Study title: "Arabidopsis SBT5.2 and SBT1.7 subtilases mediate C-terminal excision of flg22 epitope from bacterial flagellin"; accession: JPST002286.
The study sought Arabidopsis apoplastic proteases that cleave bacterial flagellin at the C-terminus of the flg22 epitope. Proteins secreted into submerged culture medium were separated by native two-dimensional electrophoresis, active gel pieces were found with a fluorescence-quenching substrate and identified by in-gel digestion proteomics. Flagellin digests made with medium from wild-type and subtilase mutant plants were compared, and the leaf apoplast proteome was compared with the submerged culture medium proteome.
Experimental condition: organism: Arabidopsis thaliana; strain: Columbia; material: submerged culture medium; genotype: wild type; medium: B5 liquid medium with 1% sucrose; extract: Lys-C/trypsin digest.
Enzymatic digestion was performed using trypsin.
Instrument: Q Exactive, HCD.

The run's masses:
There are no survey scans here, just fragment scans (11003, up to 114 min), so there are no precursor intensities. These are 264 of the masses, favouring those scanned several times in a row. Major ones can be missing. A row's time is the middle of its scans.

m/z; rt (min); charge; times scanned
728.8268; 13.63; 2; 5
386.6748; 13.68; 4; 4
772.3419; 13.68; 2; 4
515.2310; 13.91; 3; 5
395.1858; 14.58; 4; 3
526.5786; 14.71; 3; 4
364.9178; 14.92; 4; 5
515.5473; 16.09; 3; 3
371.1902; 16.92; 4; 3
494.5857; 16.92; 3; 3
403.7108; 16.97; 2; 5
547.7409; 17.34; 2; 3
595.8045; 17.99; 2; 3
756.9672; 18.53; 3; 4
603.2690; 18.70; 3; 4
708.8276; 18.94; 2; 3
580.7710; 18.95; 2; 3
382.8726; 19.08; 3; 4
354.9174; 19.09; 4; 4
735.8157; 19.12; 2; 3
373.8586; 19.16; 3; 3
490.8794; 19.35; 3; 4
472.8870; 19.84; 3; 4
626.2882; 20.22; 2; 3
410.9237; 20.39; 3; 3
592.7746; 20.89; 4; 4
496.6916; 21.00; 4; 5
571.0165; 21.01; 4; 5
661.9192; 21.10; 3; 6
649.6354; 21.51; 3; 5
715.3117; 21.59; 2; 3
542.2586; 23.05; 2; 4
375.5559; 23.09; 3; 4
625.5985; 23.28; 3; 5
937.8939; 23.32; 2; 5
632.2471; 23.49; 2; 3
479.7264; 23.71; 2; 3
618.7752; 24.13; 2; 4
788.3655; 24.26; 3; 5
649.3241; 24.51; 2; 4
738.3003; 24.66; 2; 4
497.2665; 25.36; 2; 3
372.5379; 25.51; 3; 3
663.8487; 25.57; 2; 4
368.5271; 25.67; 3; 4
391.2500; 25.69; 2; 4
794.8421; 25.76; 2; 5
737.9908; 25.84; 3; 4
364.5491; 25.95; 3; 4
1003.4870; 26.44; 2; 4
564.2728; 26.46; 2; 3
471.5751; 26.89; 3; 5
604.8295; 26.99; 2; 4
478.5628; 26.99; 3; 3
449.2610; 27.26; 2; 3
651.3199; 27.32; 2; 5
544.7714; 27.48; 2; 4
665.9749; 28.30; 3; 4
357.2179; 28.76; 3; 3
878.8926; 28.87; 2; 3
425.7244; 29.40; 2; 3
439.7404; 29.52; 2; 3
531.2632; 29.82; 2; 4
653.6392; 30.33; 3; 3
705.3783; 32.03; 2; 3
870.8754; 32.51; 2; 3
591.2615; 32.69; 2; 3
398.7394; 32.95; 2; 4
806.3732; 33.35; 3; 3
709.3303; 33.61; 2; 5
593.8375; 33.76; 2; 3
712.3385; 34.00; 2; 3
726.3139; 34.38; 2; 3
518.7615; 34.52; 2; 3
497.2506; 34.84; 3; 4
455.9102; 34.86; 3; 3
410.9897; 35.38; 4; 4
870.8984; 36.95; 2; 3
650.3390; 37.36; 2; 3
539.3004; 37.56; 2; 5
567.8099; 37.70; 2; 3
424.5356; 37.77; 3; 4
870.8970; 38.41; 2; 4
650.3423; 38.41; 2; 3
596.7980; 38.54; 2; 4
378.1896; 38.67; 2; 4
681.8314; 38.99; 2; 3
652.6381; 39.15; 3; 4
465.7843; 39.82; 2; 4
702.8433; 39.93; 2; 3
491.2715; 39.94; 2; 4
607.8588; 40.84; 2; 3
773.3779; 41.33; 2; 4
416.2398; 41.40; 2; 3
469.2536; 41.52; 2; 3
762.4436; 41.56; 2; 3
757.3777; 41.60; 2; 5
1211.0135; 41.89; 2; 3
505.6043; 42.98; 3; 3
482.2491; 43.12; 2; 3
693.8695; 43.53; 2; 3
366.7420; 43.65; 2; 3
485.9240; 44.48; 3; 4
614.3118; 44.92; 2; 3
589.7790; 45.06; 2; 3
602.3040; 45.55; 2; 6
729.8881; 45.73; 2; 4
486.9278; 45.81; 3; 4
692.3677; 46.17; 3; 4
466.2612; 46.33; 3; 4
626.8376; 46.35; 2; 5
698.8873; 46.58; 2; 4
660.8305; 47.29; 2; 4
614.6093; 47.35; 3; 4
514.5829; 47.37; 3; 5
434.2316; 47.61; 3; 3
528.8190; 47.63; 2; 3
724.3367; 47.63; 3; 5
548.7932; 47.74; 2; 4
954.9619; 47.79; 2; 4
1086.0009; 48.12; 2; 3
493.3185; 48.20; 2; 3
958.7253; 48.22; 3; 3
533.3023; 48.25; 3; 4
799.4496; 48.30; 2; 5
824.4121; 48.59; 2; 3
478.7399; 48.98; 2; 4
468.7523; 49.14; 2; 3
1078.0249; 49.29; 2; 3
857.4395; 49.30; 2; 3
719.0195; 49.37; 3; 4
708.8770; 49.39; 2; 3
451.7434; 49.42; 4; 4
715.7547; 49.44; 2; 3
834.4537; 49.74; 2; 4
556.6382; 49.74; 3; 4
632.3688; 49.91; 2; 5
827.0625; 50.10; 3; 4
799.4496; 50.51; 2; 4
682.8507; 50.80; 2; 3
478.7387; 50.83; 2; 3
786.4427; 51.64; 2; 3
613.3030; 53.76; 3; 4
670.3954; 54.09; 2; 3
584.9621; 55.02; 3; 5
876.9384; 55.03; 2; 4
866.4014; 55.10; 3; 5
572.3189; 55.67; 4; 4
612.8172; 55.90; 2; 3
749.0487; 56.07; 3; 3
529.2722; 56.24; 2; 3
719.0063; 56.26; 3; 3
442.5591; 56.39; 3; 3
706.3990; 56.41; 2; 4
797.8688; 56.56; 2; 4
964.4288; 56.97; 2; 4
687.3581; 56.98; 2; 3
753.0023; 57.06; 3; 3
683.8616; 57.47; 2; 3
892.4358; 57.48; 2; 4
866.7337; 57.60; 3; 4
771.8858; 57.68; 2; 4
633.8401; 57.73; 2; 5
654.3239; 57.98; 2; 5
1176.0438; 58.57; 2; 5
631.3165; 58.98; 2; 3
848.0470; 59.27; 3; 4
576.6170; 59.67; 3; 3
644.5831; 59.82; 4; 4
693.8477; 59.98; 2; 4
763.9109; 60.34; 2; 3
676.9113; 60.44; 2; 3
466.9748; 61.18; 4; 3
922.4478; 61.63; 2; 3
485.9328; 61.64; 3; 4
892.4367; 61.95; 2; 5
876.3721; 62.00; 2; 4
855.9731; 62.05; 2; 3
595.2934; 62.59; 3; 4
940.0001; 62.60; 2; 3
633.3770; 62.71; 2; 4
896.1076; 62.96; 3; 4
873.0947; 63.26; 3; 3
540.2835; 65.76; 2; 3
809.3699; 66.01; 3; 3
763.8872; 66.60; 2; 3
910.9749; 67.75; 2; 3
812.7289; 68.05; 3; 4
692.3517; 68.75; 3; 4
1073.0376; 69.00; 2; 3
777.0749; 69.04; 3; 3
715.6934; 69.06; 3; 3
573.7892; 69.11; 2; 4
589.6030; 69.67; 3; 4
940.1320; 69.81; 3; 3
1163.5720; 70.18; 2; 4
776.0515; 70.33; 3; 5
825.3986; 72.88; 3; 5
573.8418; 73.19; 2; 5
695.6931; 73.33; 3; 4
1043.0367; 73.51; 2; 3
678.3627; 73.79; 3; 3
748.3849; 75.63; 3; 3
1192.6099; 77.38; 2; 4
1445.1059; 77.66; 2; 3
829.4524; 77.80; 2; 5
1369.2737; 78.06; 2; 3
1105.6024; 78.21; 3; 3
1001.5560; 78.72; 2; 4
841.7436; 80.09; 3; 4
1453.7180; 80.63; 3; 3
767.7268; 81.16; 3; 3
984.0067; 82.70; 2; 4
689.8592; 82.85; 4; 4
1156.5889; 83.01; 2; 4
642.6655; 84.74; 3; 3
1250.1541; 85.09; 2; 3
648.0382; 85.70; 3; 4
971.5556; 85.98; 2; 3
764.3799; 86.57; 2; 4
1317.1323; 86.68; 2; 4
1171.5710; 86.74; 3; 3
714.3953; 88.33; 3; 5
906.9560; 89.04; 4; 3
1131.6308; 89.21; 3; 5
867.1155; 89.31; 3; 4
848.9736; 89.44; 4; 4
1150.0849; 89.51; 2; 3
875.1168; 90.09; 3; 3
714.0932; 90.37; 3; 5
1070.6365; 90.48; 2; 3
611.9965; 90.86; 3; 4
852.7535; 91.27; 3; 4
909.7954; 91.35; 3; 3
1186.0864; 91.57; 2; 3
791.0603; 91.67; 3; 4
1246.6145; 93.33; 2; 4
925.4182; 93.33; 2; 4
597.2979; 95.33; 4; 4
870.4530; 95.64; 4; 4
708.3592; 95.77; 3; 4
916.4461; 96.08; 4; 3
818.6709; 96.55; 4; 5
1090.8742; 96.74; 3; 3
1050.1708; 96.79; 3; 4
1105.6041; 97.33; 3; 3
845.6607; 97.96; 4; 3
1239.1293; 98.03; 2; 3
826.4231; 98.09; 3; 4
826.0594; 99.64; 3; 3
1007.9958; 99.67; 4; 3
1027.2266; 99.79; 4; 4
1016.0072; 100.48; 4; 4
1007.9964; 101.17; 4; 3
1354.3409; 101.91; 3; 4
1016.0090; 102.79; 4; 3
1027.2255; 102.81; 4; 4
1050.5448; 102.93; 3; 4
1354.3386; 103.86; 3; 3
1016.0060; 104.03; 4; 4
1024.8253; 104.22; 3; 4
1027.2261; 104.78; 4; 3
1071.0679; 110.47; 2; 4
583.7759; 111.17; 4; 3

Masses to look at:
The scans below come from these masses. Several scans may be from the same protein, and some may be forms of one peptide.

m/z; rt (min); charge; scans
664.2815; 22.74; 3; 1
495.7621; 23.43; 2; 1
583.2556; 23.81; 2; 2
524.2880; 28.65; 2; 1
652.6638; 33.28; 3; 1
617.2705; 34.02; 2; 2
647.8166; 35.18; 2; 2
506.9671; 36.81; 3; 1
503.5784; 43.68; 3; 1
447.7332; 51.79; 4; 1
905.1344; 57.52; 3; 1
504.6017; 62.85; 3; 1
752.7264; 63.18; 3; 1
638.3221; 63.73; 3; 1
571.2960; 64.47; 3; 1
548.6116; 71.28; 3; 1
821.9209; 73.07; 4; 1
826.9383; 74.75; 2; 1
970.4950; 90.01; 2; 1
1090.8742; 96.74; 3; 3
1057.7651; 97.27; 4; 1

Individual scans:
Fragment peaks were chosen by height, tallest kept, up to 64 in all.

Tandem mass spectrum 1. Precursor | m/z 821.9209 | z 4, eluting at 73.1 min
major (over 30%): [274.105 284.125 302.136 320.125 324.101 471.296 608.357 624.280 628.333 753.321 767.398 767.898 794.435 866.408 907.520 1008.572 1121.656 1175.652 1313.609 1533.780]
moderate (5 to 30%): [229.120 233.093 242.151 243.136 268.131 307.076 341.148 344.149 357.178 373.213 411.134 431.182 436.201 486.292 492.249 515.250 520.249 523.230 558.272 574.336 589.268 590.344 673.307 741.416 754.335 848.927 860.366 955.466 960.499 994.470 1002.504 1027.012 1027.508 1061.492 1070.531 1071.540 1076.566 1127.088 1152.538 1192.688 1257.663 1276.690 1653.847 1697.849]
Peptide: VSDVELEFLTGSNKIDDETALTLWHPNLK
Probability correct: 90%
Lower-ranked matches: none
From: Probable fructokinase-1 (At2g31390, Q9SID0, Arabidopsis thaliana)
Annotation: {"y4": 471.296, "y8": 1008.572, "b3": 302.136, "y6": 794.435, "y7": 907.520, "b3-H2O": 284.125, "y5": 608.357, "y9": 1121.656, "y20²⁺": 1127.088, "SDVE internal": 431.182, "y10": 1192.688, "DVE internal": 344.149, "y19²⁺": 1076.566}

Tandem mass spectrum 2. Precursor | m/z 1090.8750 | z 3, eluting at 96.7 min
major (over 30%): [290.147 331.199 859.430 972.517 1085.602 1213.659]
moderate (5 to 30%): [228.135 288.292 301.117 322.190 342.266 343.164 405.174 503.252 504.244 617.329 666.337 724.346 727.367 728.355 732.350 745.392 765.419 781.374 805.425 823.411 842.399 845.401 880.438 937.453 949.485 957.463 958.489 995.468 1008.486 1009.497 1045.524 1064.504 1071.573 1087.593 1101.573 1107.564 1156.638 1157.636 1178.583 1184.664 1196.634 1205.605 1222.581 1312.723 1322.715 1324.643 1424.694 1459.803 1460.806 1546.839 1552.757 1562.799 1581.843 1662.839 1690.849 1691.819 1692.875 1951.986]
Peptide: GAVDPFHVNAVDTTGAGDSFVGALLNQIVDDR
Probability correct: 99%
Lower-ranked matches: none
From: Probable fructokinase-1 (At2g31390, Q9SID0, Arabidopsis thaliana)
Annotation: {"y11": 1213.659, "y8": 972.517, "y7": 859.430, "y2": 290.147, "y9": 1085.602, "y12": 1312.723, "y4": 504.244, "y3": 405.174, "b11": 1107.564, "y5": 617.329, "y10 isotope": 1157.636, "y10": 1156.638, "b3": 228.135, "y6": 745.392, "b12": 1222.581, "b10 isotope": 1009.497, "b4": 343.164, "b10": 1008.486, "y14": 1546.839, "b8": 823.411, "y13 isotope": 1460.806, "b7": 724.346, "b16": 1552.757, "b9": 937.453, "y13": 1459.803, "y11-NH3": 1196.634, "y7-NH3": 842.399, "GAGD internal": 301.117, "PFHVNA internal": 666.337, "y30-H2O²⁺": 1562.799, "y6-NH3": 728.355, "b14": 1424.694, "b15-H2O²⁺": 732.350, "y6-H2O": 727.367}

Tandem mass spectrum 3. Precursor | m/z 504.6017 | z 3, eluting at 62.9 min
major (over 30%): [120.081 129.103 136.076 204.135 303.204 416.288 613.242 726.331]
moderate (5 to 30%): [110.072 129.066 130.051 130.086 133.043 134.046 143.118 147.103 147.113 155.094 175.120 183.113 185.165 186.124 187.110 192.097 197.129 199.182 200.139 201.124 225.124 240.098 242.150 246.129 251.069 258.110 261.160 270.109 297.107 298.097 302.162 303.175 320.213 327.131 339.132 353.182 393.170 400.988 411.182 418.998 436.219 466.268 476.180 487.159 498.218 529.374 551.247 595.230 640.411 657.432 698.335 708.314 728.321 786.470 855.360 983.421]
Peptide: HC[Carbamidomethyl]LSDLEQILVGK
Probability correct: 99%
Lower-ranked matches: none
From: Uncharacterized GPI-anchored protein At1g61900 (At1g61900, Q8GUI4, Arabidopsis thaliana)
Annotation: {"b5": 613.242, "y2": 204.135, "y4": 416.288, "y3": 303.204, "b6": 726.331, "y1-H2O": 129.103, "b2": 298.097, "y1": 147.113, "imm(H)": 110.072, "y5": 529.374, "y6": 657.432, "y6-NH3": 640.411, "b3": 411.182, "y2-H2O": 186.124, "b8": 983.421, "b7": 855.360, "LS internal": 201.124, "b5-H2O": 595.230, "y7": 786.470, "EQ-H2O internal": 240.098, "b3-H2O": 393.170, "QI internal": 242.150, "EQ internal": 258.110, "LS-H2O internal": 183.113, "b4": 498.218, "C[Carbamidomethyl]LSD internal": 476.180, "y2-NH3": 187.110, "a6": 698.335, "imm(C(cam))": 133.043, "y1-NH3": 130.086, "b6-H2O": 708.314}

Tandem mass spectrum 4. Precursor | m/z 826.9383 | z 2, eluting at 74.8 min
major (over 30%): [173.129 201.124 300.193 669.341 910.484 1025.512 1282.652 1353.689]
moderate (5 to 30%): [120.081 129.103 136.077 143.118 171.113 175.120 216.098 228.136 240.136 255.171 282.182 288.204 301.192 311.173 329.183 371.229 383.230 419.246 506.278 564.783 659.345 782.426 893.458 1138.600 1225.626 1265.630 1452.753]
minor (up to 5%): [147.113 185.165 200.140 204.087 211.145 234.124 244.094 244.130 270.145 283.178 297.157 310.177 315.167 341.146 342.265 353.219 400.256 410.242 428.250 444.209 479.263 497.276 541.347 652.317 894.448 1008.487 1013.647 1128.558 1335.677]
Peptide: SLVAGSLDQLYSMLR
Probability correct: 99%
Lower-ranked matches: none
From: Probable pectinesterase/pectinesterase inhibitor 44 (PME44, Q9SMY7, Arabidopsis thaliana)
Annotation: {"b2": 201.124, "a2": 173.129, "y11": 1282.652, "y12": 1353.689, "y8": 1025.512, "b3": 300.193, "y5": 669.341, "y7": 910.484, "y4": 506.278, "y9": 1138.600, "y6": 782.426, "y10": 1225.626, "y1": 175.120, "imm(Y)": 136.077, "y2": 288.204, "y3": 419.246, "VA internal": 171.113, "y13": 1452.753, "b4": 371.229, "AGSL internal": 329.183, "AGS internal": 216.098, "y7-NH3": 893.458, "y11-NH3": 1265.630, "b3-H2O": 282.182, "VA-CO internal": 143.118, "VAG internal": 228.136, "DQ internal": 244.094, "SLDQ internal": 444.209, "y12-H2O": 1335.677, "a5": 400.256, "y8-NH3": 1008.487, "b5": 428.250, "VAGS internal": 315.167, "b5-H2O": 410.242, "b4-H2O": 353.219, "b6-H2O": 497.276, "y5-NH3": 652.317}

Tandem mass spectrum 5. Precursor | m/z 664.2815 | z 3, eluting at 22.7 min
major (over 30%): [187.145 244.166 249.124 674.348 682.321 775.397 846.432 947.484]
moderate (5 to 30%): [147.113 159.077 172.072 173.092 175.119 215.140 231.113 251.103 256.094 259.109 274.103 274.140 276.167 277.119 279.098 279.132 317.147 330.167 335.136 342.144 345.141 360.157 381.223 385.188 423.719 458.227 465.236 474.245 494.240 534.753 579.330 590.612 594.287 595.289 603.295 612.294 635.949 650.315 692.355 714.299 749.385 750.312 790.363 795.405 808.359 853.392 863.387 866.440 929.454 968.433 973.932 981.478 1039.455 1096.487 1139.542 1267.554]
Peptide: TLDYAC[Carbamidomethyl]GNGADC[Carbamidomethyl]NPTHPK
Probability correct: 99%
Lower-ranked matches: none
From: PLASMODESMATA CALLOSE-BINDING PROTEIN 2 (PDCB2, Q9SD84, Arabidopsis thaliana)
Annotation: {"a2": 187.145, "y2": 244.166, "y5": 579.330, "b2": 215.140, "b3": 330.167, "y8": 968.433, "y10": 1096.487, "y7": 853.392, "y12": 1267.554, "y13²⁺": 714.299, "y9": 1039.455, "y1": 147.113, "y3": 381.223}

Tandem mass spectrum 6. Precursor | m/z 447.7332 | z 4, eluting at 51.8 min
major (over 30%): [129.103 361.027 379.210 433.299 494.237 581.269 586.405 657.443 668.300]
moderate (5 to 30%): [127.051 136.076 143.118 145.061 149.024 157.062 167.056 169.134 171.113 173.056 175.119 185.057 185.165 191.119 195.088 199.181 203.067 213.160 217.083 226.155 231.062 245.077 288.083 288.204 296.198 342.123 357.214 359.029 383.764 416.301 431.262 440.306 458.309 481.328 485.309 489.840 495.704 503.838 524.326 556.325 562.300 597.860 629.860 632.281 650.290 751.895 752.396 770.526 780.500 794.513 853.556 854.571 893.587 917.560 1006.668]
Peptide: LGDDEFGHM[Oxidation]LAGILRK
Probability correct: 99%
Lower-ranked matches: none
From: Probable fructokinase-1 (At2g31390, Q9SID0, Arabidopsis thaliana) (or a close relative)
Annotation: {"y5": 586.405, "y6": 657.443, "y1-H2O": 129.103, "y3": 416.301, "y7": 770.526, "y11-CH4SO²⁺": 597.860, "y11²⁺": 629.860, "y10²⁺": 556.325, "a2": 143.118, "y10-CH4SO²⁺": 524.326, "b2": 171.113, "y8": 917.560, "y13²⁺ isotope": 752.396, "y13²⁺": 751.895}
Probable co-eluting peptide: KLDKPVVLLISSDGFR, charge 4, m/z 447.52; its peaks: y1 175.119, b3 357.214, y3 379.210, b4 485.309, y4 494.237, y5 581.269, y6 668.300, b7 780.500, b8 893.587, b9 1006.668

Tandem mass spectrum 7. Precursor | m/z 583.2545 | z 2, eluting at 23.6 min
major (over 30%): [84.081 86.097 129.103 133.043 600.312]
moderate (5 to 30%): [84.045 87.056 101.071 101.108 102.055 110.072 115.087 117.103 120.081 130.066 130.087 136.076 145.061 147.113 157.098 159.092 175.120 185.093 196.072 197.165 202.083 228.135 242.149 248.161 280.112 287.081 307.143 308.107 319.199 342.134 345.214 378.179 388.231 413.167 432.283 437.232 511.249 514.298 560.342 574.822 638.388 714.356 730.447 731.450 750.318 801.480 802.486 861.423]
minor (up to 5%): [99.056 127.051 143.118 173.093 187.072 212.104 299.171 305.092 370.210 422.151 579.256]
Peptide: GSC[Carbamidomethyl]FNPDNVR
Probability correct: 99%
Lower-ranked matches: none
From: PLASMODESMATA CALLOSE-BINDING PROTEIN 2 (PDCB2, Q9SD84, Arabidopsis thaliana)
Annotation: {"y5": 600.312, "imm(C(cam))": 133.043, "y6": 714.356, "b3-H2O": 287.081, "y7": 861.423, "imm(F)": 120.081, "y3": 388.231, "y1": 175.120, "imm(N)": 87.056, "b2": 145.061, "C[Carbamidomethyl]FN internal": 422.151, "b3": 305.092, "b2-H2O": 127.051}

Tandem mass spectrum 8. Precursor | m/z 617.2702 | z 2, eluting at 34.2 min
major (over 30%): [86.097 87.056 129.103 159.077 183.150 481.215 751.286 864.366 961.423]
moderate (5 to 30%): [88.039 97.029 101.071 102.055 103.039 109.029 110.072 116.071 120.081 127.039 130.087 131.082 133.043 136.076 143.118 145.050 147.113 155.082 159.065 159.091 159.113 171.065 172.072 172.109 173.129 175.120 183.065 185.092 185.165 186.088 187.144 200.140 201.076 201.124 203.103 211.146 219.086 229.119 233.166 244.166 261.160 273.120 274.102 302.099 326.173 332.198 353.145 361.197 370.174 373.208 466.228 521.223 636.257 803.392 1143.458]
Peptide: TGNPIDDC[Carbamidomethyl]WR
Probability correct: 99%
Lower-ranked matches: none
From: Probable pectate lyase 8 (At3g07010, Q9M8Z8, Arabidopsis thaliana) (or a close relative)
Annotation: {"imm(L/I)": 86.097, "imm(N)": 87.056, "y7": 961.423, "y5": 751.286, "y7²⁺": 481.215, "b2": 159.077, "PI-CO internal": 183.150, "y6": 864.366, "y4": 636.257, "b3": 273.120, "y1": 175.120, "PI internal": 211.146, "a2": 131.082, "ID internal": 229.119, "b4": 370.174, "ID-CO internal": 201.124, "PID internal": 326.173, "y2": 361.197, "b4-NH3": 353.145, "imm(W)": 159.091, "b5-NH3": 466.228, "imm(C(cam))": 133.043, "imm(D)": 88.039, "GN internal": 172.072}

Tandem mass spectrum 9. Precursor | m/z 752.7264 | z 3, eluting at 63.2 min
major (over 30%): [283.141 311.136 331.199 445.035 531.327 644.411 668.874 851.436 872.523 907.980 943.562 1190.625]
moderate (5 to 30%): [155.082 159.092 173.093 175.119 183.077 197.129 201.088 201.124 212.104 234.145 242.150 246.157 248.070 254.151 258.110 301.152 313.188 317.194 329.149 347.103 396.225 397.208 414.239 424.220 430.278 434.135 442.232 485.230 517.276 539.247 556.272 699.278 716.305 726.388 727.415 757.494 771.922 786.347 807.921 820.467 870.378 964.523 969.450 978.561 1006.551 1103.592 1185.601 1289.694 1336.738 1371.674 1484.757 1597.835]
Peptide: EAGALLSYDPNLREPLWPSK
Probability correct: 99%
Lower-ranked matches: none
From: Probable fructokinase-1 (At2g31390, Q9SID0, Arabidopsis thaliana)
Annotation: {"y3": 331.199, "y11²⁺": 668.874, "b4-H2O": 311.136, "y14²⁺": 851.436, "y15²⁺": 907.980, "b5-H2O": 424.220, "b2-H2O": 183.077, "y3-H2O": 313.188, "imm(W)": 159.092, "y11": 1336.738, "PN internal": 212.104, "y2": 234.145, "y4": 517.276, "b4": 329.149, "a2": 173.093, "b3": 258.110, "y16²⁺": 964.523, "y13²⁺": 807.921, "b5": 442.232, "y6": 727.415, "y12²⁺": 726.388, "LS internal": 201.124, "b2": 201.088, "a5": 414.239, "a4": 301.152}
Probable co-eluting peptide: AAVENAC[Carbamidomethyl]PGVVSC[Carbamidomethyl]ADILTLAAR, charge 3, m/z 753.38; its peaks: y1 175.119, b3 242.150, y2 246.157, y3 317.194, y4 430.278, y5 531.327, b6 556.272, y6 644.411, b7 716.305, y7 757.494, b9 870.378, y8 872.523, y9 943.562, b10 969.450, y10 1103.592, y11 1190.625, y12 1289.694

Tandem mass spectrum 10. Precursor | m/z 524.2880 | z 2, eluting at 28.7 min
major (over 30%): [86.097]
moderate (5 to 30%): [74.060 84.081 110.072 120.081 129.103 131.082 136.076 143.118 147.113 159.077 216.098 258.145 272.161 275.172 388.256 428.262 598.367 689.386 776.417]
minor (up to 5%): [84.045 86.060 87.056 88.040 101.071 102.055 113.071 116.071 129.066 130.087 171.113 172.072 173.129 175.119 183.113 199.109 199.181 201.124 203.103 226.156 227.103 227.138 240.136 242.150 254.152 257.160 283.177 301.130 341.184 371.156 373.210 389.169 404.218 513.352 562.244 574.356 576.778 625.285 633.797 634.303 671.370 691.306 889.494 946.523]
Peptide: TGLSDSVLQK
Probability correct: 99%
Lower-ranked matches: none
From: PLASMODESMATA CALLOSE-BINDING PROTEIN 2 (PDCB2, Q9SD84, Arabidopsis thaliana)
Annotation: {"imm(L/I)": 86.097, "b2": 159.077, "y7": 776.417, "a1": 74.060, "y1-H2O": 129.103, "y1": 147.113, "a2": 131.082, "GL-CO internal": 143.118, "y6": 689.386, "y2-NH3": 258.145, "y3": 388.256, "imm(K-NH3)": 84.081, "y2": 275.172, "b3": 272.161, "LS-CO internal": 173.129, "y1-NH3": 130.087, "LS internal": 201.124, "GL internal": 171.113, "imm(Q-NH3)": 84.045, "y5": 574.356, "y6-H2O": 671.370, "imm(D)": 88.040, "y2-H2O": 257.160, "y8": 889.494, "SDSV internal": 389.169, "imm(Q)": 101.071, "LQ internal": 242.150, "y9": 946.523, "b4-H2O": 341.184, "LS-H2O internal": 183.113, "b3-H2O": 254.152}

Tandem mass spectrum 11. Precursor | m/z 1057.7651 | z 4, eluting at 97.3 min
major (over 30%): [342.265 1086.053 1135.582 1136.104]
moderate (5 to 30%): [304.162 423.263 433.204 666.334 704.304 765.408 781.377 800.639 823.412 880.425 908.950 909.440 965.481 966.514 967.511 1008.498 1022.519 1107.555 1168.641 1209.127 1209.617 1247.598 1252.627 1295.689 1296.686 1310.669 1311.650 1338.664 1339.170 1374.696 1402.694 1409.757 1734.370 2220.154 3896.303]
Against scan 2, this peptide measures about 957.43 Da heavier. Recurring here: that scan's b8, b10 and b11. Shifted by that mass: scan 2's y2 to 1247.598 (y10 here).
Peptide: GAVDPFHVNAVDTTGAGDSFVGALLNQIVDDRSVLEDEER
Probability correct: 90%
Lower-ranked matches: none
From: Probable fructokinase-1 (At2g31390, Q9SID0, Arabidopsis thaliana)
Annotation: {"y19²⁺": 1086.053, "y20²⁺": 1135.582, "y24²⁺ isotope": 1339.170, "y22²⁺": 1252.627, "y26²⁺": 1402.694, "y16²⁺": 965.481, "b10": 1008.498, "y3": 433.204, "y10": 1247.598, "b11": 1107.555, "y24²⁺": 1338.664, "y21²⁺": 1209.127, "y15²⁺": 908.950, "b8": 823.412, "y2": 304.162, "PFHVNA internal": 666.334}

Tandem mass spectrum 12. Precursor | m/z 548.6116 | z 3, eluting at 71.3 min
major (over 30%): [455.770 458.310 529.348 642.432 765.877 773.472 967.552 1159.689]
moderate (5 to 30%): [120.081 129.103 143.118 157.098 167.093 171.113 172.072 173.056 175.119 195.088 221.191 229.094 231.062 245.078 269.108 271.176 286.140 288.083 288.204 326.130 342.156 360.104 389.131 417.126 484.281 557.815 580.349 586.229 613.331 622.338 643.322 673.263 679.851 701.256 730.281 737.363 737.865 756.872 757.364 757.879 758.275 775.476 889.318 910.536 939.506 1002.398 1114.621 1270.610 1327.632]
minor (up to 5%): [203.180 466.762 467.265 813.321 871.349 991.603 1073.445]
Relative to scan 6, this peptide measures about 144.09 Da lighter. The peaks in common include scan 6's b2. Shifted by that mass, divided by the ion's charge: that scan's y8 to 773.472 (y7 here), y10²⁺ to 484.281 (y9²⁺ here), y11²⁺ to 557.815 (y10²⁺ here), y13²⁺ to 679.851 (y12²⁺ here).
Peptide: LGDDEFGHMLAGILR
Probability correct: 99%
Lower-ranked matches: none
From: Probable fructokinase-1 (At2g31390, Q9SID0, Arabidopsis thaliana) (or a close relative)
Annotation: {"y7": 773.472, "y14²⁺": 765.877, "y6": 642.432, "y5": 529.348, "y9": 967.552, "y4": 458.310, "y8²⁺": 455.770, "y10²⁺": 557.815, "y1": 175.119, "b2": 171.113, "y8": 910.536, "y10": 1114.621, "y12²⁺": 679.851, "a2": 143.118, "y13²⁺ isotope": 737.865, "imm(F)": 120.081, "DE internal": 245.078, "y13²⁺": 737.363, "GDD internal": 288.083, "GH internal": 195.088, "y11-H2O²⁺": 613.331, "y9²⁺": 484.281, "GDDE internal": 417.126, "FGH internal": 342.156, "DD internal": 231.062, "y2-NH3": 271.176, "y11²⁺": 622.338, "y14-NH3²⁺": 757.364, "GHM internal": 326.130, "y2": 288.204, "DDE internal": 360.104, "y14-H2O²⁺": 756.872, "GD internal": 173.056, "GH-CO internal": 167.093, "b3": 286.140, "b9": 1002.398, "HM internal": 269.108}

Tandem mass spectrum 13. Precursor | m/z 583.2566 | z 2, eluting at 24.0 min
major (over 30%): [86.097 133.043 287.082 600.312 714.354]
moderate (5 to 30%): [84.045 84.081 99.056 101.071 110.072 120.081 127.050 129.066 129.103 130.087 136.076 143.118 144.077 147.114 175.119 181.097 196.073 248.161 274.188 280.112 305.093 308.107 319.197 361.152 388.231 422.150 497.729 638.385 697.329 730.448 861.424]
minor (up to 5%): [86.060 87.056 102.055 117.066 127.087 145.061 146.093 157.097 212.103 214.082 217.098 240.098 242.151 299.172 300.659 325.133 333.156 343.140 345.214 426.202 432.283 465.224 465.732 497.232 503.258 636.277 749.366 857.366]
Same precursor as scan 7 and at about the same time. Shared peaks include scan 7's b2, b3, y1, y3, y5, y6 and y7.
Peptide: GSC[Carbamidomethyl]FNPDNVR
Probability correct: 99%
Lower-ranked matches: none
From: PLASMODESMATA CALLOSE-BINDING PROTEIN 2 (PDCB2, Q9SD84, Arabidopsis thaliana)
Annotation: {"y5": 600.312, "imm(C(cam))": 133.043, "y6": 714.354, "b3-H2O": 287.082, "imm(F)": 120.081, "y7": 861.424, "y3": 388.231, "C[Carbamidomethyl]F-CO internal": 280.112, "b3": 305.093, "y1": 175.119, "C[Carbamidomethyl]FN internal": 422.150, "C[Carbamidomethyl]F internal": 308.107, "y2": 274.188, "b2-H2O": 127.050, "y6-NH3": 697.329, "y4": 503.258, "b2": 145.061, "a2": 117.066, "imm(N)": 87.056, "y5²⁺": 300.659, "NP internal": 212.103, "PDNV internal": 426.202}

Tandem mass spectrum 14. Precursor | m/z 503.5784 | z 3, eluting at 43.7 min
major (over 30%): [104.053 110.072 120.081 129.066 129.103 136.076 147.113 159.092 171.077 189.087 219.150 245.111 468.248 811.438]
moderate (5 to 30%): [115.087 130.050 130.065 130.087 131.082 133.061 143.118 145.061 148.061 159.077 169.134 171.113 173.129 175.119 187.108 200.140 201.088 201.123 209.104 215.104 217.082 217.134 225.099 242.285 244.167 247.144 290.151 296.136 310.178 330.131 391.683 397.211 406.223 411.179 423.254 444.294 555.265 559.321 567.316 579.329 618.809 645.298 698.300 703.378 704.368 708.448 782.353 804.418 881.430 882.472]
Peptide: TDWSHAPFVASYK
Probability correct: 99%
Lower-ranked matches: none
From: Xyloglucan endotransglucosylase/hydrolase protein 9 (XTH9, Q8LDW9, Arabidopsis thaliana)
Annotation: {"imm(F)": 120.081, "imm(H)": 110.072, "imm(Y)": 136.076, "imm(W)": 159.092, "y1-H2O": 129.103, "y7": 811.438, "y4": 468.248, "y1": 147.113, "a2": 189.087, "FV-CO internal": 219.150, "y1-NH3": 130.087, "b2": 217.082, "SH internal": 225.099, "y8": 882.472, "HA internal": 209.104, "y3": 397.211, "y2": 310.178, "y5": 567.316, "SHA internal": 296.136, "AS internal": 159.077, "FV internal": 247.144, "AS-CO internal": 131.082, "VA internal": 171.113, "WSH internal": 411.179, "y7²⁺": 406.223, "VA-CO internal": 143.118, "b6": 698.300}

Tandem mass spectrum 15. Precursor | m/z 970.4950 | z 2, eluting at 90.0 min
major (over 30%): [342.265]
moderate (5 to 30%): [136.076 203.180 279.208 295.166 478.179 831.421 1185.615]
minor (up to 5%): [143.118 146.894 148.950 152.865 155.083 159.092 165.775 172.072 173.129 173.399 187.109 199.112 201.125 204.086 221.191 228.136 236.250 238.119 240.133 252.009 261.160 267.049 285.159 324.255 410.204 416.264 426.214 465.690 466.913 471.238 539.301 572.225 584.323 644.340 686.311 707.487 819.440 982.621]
Peptide: GNLWLPSTGVTFSDGLYI
Probability correct: 90%
Lower-ranked matches: none
From: Probable pectinesterase/pectinesterase inhibitor 44 (PME44, Q9SMY7, Arabidopsis thaliana)
Annotation: {"y2": 295.166, "imm(Y)": 136.076, "b3": 285.159, "b5": 584.323, "b4": 471.238, "b2": 172.072, "imm(W)": 159.092}

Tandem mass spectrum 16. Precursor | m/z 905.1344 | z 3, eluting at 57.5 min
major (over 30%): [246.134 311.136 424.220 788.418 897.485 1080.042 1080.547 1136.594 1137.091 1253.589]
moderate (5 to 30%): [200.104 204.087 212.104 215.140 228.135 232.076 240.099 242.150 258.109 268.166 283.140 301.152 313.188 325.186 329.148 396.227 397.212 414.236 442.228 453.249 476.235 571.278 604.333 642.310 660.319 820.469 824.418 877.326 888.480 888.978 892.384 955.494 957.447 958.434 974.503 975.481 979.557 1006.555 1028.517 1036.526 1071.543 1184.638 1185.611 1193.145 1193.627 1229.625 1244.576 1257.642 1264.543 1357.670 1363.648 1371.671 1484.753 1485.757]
Against scan 9, this peptide measures about 457.22 Da heavier. The peaks in common include that scan's b3, b4 and b5. Moved by the same mass, divided by the ion's charge: scan 9's y3 to 788.418 (y7 here), y4 to 974.503 (y8 here), y6 to 1184.638 (y10 here), y11²⁺ to 897.485 (y15²⁺ here), y13²⁺ to 1036.526 (y17²⁺ here).
Peptide: EAGALLSYDPNLREPLWPSKEEAK
Probability correct: 90%
Lower-ranked matches: none
From: Probable fructokinase-1 (At2g31390, Q9SID0, Arabidopsis thaliana)
Annotation: {"y15²⁺": 897.485, "y18²⁺ isotope": 1080.547, "y19²⁺ isotope": 1137.091, "y18²⁺": 1080.042, "y7": 788.418, "b4-H2O": 311.136, "y19²⁺": 1136.594, "b5-H2O": 424.220, "b5": 442.228, "b4": 329.148, "y20²⁺": 1193.145, "GAL internal": 242.150, "y17²⁺": 1036.526, "PN internal": 212.104, "y10": 1184.638, "b3": 258.109, "y8": 974.503, "PSK internal": 313.188, "y4": 476.235, "y15-NH3²⁺": 888.978, "PSKEEA internal": 642.310, "a4": 301.152, "a5": 414.236, "PSKEE internal": 571.278, "AGA internal": 200.104, "NL internal": 228.135, "y15-H2O²⁺": 888.480, "y5": 604.333, "b3-H2O": 240.099, "PNL internal": 325.186, "y18-NH3²⁺": 1071.543}

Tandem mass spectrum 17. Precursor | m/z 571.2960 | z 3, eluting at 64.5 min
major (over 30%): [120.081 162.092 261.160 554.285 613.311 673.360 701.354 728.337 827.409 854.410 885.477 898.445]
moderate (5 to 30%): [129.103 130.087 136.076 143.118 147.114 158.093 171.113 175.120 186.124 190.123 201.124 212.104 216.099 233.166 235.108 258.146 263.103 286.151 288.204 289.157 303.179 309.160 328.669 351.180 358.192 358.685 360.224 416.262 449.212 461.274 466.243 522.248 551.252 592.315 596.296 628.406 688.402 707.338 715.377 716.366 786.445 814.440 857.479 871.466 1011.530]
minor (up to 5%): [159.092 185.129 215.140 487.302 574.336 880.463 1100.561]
Peptide: RWPNFIAVDFYQR
Probability correct: 99%
Lower-ranked matches: none
From: MAP3K-like protein kinase (C7A10.410, O23190, Arabidopsis thaliana)
Annotation: {"b5": 701.354, "FI internal": 261.160, "y7": 898.445, "y4": 613.311, "imm(F)": 120.081, "y5": 728.337, "b4": 554.285, "a5": 673.360, "y6": 827.409, "b7": 885.477, "y1": 175.120, "b6": 814.440, "y3": 466.243, "imm(Y)": 136.076, "a6": 786.445, "a7": 857.479, "AV-CO internal": 143.118, "y2-NH3": 286.151, "y8": 1011.530, "DF-CO internal": 235.108, "b5²⁺": 351.180, "PN internal": 212.104, "FI-CO internal": 233.166, "y2": 303.179, "y1-NH3": 158.093, "DF internal": 263.103, "AV internal": 171.113, "y3-NH3": 449.212, "imm(W)": 159.092, "IA internal": 185.129}

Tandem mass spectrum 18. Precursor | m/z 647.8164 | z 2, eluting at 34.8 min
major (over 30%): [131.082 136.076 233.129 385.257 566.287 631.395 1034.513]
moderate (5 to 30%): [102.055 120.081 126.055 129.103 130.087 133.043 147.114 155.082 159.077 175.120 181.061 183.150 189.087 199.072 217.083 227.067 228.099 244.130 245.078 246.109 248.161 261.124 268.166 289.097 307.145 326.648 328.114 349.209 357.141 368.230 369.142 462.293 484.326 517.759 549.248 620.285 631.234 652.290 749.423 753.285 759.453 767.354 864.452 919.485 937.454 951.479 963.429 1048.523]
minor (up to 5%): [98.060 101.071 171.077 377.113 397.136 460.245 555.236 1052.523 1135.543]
Peptide: YPPGLFANQC[Carbamidomethyl]K
Probability correct: 99%
Lower-ranked matches: none
From: GPI-anchored protein LLG1 (LLG1, Q9FKT1, Arabidopsis thaliana)
Annotation: {"imm(Y)": 136.076, "a2": 233.129, "y10²⁺": 566.287, "y9": 1034.513, "b2": 261.124, "y9²⁺": 517.759, "y1": 147.114, "imm(C(cam))": 133.043, "y1-H2O": 129.103, "imm(F)": 120.081, "y6": 767.354, "y5": 620.285, "y4": 549.248, "y8": 937.454, "y2": 307.145, "PGL internal": 268.166, "y1-NH3": 130.087, "imm(Q)": 101.071}
Probable co-eluting peptide: SASEC[Carbamidomethyl]QFVPLR, charge 2, m/z 647.32; its peaks: b2 159.077, y1 175.120, b3 246.109, y3 385.257, y4 484.326, y5 631.395, y6 759.453, y7 919.485, y8 1048.523

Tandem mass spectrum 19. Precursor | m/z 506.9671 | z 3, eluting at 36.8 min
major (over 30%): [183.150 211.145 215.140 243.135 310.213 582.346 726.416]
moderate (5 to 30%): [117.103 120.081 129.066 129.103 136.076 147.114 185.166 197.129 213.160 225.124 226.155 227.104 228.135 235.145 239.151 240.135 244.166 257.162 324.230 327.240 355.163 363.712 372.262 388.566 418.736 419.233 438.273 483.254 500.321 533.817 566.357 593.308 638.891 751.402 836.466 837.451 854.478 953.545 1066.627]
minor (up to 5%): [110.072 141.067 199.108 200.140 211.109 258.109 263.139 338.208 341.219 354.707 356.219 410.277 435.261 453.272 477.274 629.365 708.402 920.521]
Peptide: ELLPLVQPEQKPK
Probability correct: 99%
Lower-ranked matches: none
From: Probable pectinesterase/pectinesterase inhibitor 44 (PME44, Q9SMY7, Arabidopsis thaliana)
Annotation: {"y6": 726.416, "LP internal": 211.145, "LP-CO internal": 183.150, "a2": 215.140, "y10²⁺": 582.346, "b2": 243.135, "PLV internal": 310.213, "y1-H2O": 129.103, "y2": 244.166, "PEQK internal": 483.254, "PLVQ internal": 438.273, "y7-NH3": 837.451, "QPE internal": 355.163, "y8": 953.545, "y6²⁺": 363.712, "VQ internal": 228.135, "b2-H2O": 225.124, "y4": 500.321, "y7": 854.478, "y1": 147.114, "y7-NH3²⁺": 419.233, "QK internal": 257.162, "y10³⁺": 388.566, "y2-H2O": 226.155, "LV-CO internal": 185.166, "y9": 1066.627, "PE internal": 227.104, "y7-H2O": 836.466, "y3": 372.262, "y7-H2O²⁺": 418.736, "b5": 566.357, "y9²⁺": 533.817, "LLP internal": 324.230, "LV internal": 213.160, "y11²⁺": 638.891, "b4-H2O": 435.261, "b3-H2O": 338.208, "VQ-CO internal": 200.140, "LVQ internal": 341.219, "PE-CO internal": 199.108, "b4": 453.272, "b3": 356.219, "y8²⁺": 477.274, "EQ internal": 258.109, "y5": 629.365, "y6-H2O": 708.402, "y6-H2O²⁺": 354.707}

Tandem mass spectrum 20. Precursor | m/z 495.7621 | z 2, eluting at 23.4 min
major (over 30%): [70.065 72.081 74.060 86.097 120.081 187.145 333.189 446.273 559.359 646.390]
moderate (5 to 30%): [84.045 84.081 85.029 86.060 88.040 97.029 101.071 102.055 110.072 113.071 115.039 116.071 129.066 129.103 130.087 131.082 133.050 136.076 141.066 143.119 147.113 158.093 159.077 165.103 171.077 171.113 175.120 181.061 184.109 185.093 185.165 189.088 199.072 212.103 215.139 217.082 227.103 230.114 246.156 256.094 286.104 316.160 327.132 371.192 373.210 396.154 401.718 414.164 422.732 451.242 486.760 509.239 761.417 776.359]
Peptide: AGTDSIISAR
Probability correct: 99%
Lower-ranked matches: none
From: PLAT domain-containing protein 2 (PLAT2, Q9SIE7, Arabidopsis thaliana) (or a close relative)
Annotation: {"y4": 446.273, "imm(L/I)": 86.097, "y3": 333.189, "y6": 646.390, "imm(T)": 74.060, "y5": 559.359, "a2": 101.071, "b2": 129.066, "y1": 175.120, "y9-H2O²⁺": 451.242, "TD internal": 217.082, "y7": 761.417, "TD-H2O internal": 199.072, "b4-H2O": 327.132, "GT internal": 159.077, "y8-H2O²⁺": 422.732, "GT-CO internal": 131.082, "y2": 246.156, "TD-CO internal": 189.088, "b3": 230.114, "y1-NH3": 158.093, "b3-H2O": 212.103, "b5-H2O": 414.164, "precursor-H2O²⁺": 486.760, "imm(D)": 88.040, "GT-H2O internal": 141.066, "y3-NH3": 316.160}

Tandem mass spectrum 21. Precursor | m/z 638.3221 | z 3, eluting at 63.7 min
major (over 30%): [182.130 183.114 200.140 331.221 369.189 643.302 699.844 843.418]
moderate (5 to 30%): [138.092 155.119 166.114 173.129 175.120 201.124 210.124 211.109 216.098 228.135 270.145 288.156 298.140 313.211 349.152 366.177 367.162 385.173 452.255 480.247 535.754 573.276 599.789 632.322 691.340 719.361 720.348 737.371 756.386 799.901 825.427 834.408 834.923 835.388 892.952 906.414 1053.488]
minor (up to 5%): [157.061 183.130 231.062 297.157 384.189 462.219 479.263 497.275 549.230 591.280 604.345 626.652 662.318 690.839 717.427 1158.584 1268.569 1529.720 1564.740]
Peptide: QVSSILSQFADFSGDRR
Probability correct: 99%
Lower-ranked matches: none
From: Probable pectinesterase/pectinesterase inhibitor 44 (PME44, Q9SMY7, Arabidopsis thaliana)
Annotation: {"y15²⁺": 843.418, "y12²⁺": 699.844, "y11²⁺": 643.302, "y2": 331.221, "a2": 200.140, "SI-H2O internal": 183.114, "y6²⁺": 369.189, "precursor-H2O³⁺": 632.322, "y6": 737.371, "y13²⁺": 756.386, "y2²⁺": 166.114, "y1": 175.120, "y14²⁺": 799.901, "b2-H2O": 210.124, "SSI-H2O internal": 270.145, "y6-H2O": 719.361, "b2": 228.135, "b2-NH3": 211.109, "y6-NH3": 720.348, "y9²⁺": 535.754, "y16²⁺": 892.952, "y15-H2O²⁺": 834.408, "b3-NH3": 298.140, "y8-NH3": 906.414, "b4-NH3": 385.173, "y10²⁺": 599.789, "y2-H2O": 313.211, "SI-CO internal": 173.129, "SQ internal": 216.098, "SSI internal": 288.156, "SI internal": 201.124, "y12-H2O²⁺ isotope": 691.340, "y5-NH3": 573.276, "b4-H2O": 384.189, "b11-H2O": 1158.584, "b3-H2O": 297.157, "y11-NH3": 1268.569, "b5-H2O": 497.275, "y12-H2O²⁺": 690.839, "b15-H2O": 1564.740, "y8²⁺": 462.219}

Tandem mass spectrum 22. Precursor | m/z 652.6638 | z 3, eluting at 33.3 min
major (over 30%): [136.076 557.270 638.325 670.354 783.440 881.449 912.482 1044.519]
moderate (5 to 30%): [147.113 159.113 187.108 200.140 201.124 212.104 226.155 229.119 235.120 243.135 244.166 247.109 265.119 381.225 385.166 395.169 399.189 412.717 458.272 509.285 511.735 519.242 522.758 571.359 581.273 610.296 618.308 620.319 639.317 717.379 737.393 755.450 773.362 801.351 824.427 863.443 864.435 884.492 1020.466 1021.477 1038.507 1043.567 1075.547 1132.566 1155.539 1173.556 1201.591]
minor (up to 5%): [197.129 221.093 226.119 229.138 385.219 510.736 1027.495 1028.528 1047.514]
Peptide: RVEGDLLEYGSVEQHPK
Probability correct: 99%
Lower-ranked matches: none
From: Translation initiation factor IF-3 (infC, P0A132, Pseudomonas syringae)
Annotation: {"b8": 912.482, "b6": 670.354, "b7": 783.440, "imm(Y)": 136.076, "b5": 557.270, "y8": 881.449, "y9": 1044.519, "y5": 638.325, "y2": 244.166, "y7": 824.427, "y6": 737.393, "y3": 381.225, "y10": 1173.556, "y4": 509.285, "y1": 147.113, "b11²⁺": 610.296, "y5-H2O": 620.319, "y8-H2O": 863.443, "b9": 1075.547, "EQH internal": 395.169, "y10-H2O": 1155.539, "LE internal": 243.135, "SV internal": 187.108, "b10": 1132.566, "y9²⁺": 522.758, "SV-CO internal": 159.113, "y7²⁺": 412.717, "HP internal": 235.120, "VE internal": 229.119, "y8-NH3": 864.435, "y2-H2O": 226.155, "b11-H2O": 1201.591, "VE-CO internal": 201.124, "b3": 385.219, "YG internal": 221.093, "y9-NH3": 1027.495}
Probable co-eluting peptide: RTTVITQGADPVVVAEDGK, charge 3, m/z 652.69; its peaks: b4 458.272, y5 519.242, b5 571.359, y6 618.308, y7 717.379, y10 1028.528

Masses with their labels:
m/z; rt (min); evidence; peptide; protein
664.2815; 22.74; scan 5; TLDYAC[Carbamidomethyl]GNGADC[Carbamidomethyl]NPTHPK; PDCB2
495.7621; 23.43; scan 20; AGTDSIISAR; PLAT2 (or a close relative)
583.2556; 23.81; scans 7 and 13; GSC[Carbamidomethyl]FNPDNVR; PDCB2
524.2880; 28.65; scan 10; TGLSDSVLQK; PDCB2
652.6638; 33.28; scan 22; RVEGDLLEYGSVEQHPK; infC
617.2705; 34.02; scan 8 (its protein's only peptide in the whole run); TGNPIDDC[Carbamidomethyl]WR; At3g07010 (or a close relative) (rests on one peptide)
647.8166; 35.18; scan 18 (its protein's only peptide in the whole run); YPPGLFANQC[Carbamidomethyl]K; LLG1 (rests on one peptide)
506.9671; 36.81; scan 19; ELLPLVQPEQKPK; PME44
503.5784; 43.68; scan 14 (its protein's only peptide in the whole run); TDWSHAPFVASYK; XTH9 (rests on one peptide)
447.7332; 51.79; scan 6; LGDDEFGHM[Oxidation]LAGILRK; At2g31390 (or a close relative)
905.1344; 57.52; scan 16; EAGALLSYDPNLREPLWPSKEEAK; At2g31390
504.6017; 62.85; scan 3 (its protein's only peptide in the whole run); HC[Carbamidomethyl]LSDLEQILVGK; At1g61900 (rests on one peptide)
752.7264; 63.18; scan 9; EAGALLSYDPNLREPLWPSK; At2g31390
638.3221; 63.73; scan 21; QVSSILSQFADFSGDRR; PME44
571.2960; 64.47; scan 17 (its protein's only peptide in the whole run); RWPNFIAVDFYQR; C7A10.410 (rests on one peptide)
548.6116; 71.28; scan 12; LGDDEFGHMLAGILR; At2g31390 (or a close relative)
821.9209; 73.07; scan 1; VSDVELEFLTGSNKIDDETALTLWHPNLK; At2g31390
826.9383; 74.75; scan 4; SLVAGSLDQLYSMLR; PME44
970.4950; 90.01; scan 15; GNLWLPSTGVTFSDGLYI; PME44
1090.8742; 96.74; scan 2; GAVDPFHVNAVDTTGAGDSFVGALLNQIVDDR; At2g31390
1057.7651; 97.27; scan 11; GAVDPFHVNAVDTTGAGDSFVGALLNQIVDDRSVLEDEER; At2g31390

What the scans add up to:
- Scans 1, 2, 6, 9, 11, 12 and 16: 7 peptides of Probable fructokinase-1 (At2g31390, Q9SID0, Arabidopsis thaliana). These scans cover residues 63-78, 162-185, 200-228 and 248-287 of its 325 residues. 2 of the peptides could also come from a close relative.
- Scans 4, 15, 19 and 21: 4 peptides of Probable pectinesterase/pectinesterase inhibitor 44 (PME44, Q9SMY7, Arabidopsis thaliana). These scans cover residues 48-64, 134-161 and 508-525 of its 525 residues.
- Scans 5, 7, 10 and 13: 3 peptides of PLASMODESMATA CALLOSE-BINDING PROTEIN 2 (PDCB2, Q9SD84, Arabidopsis thaliana). These scans cover residues 26-63 of its 194 residues.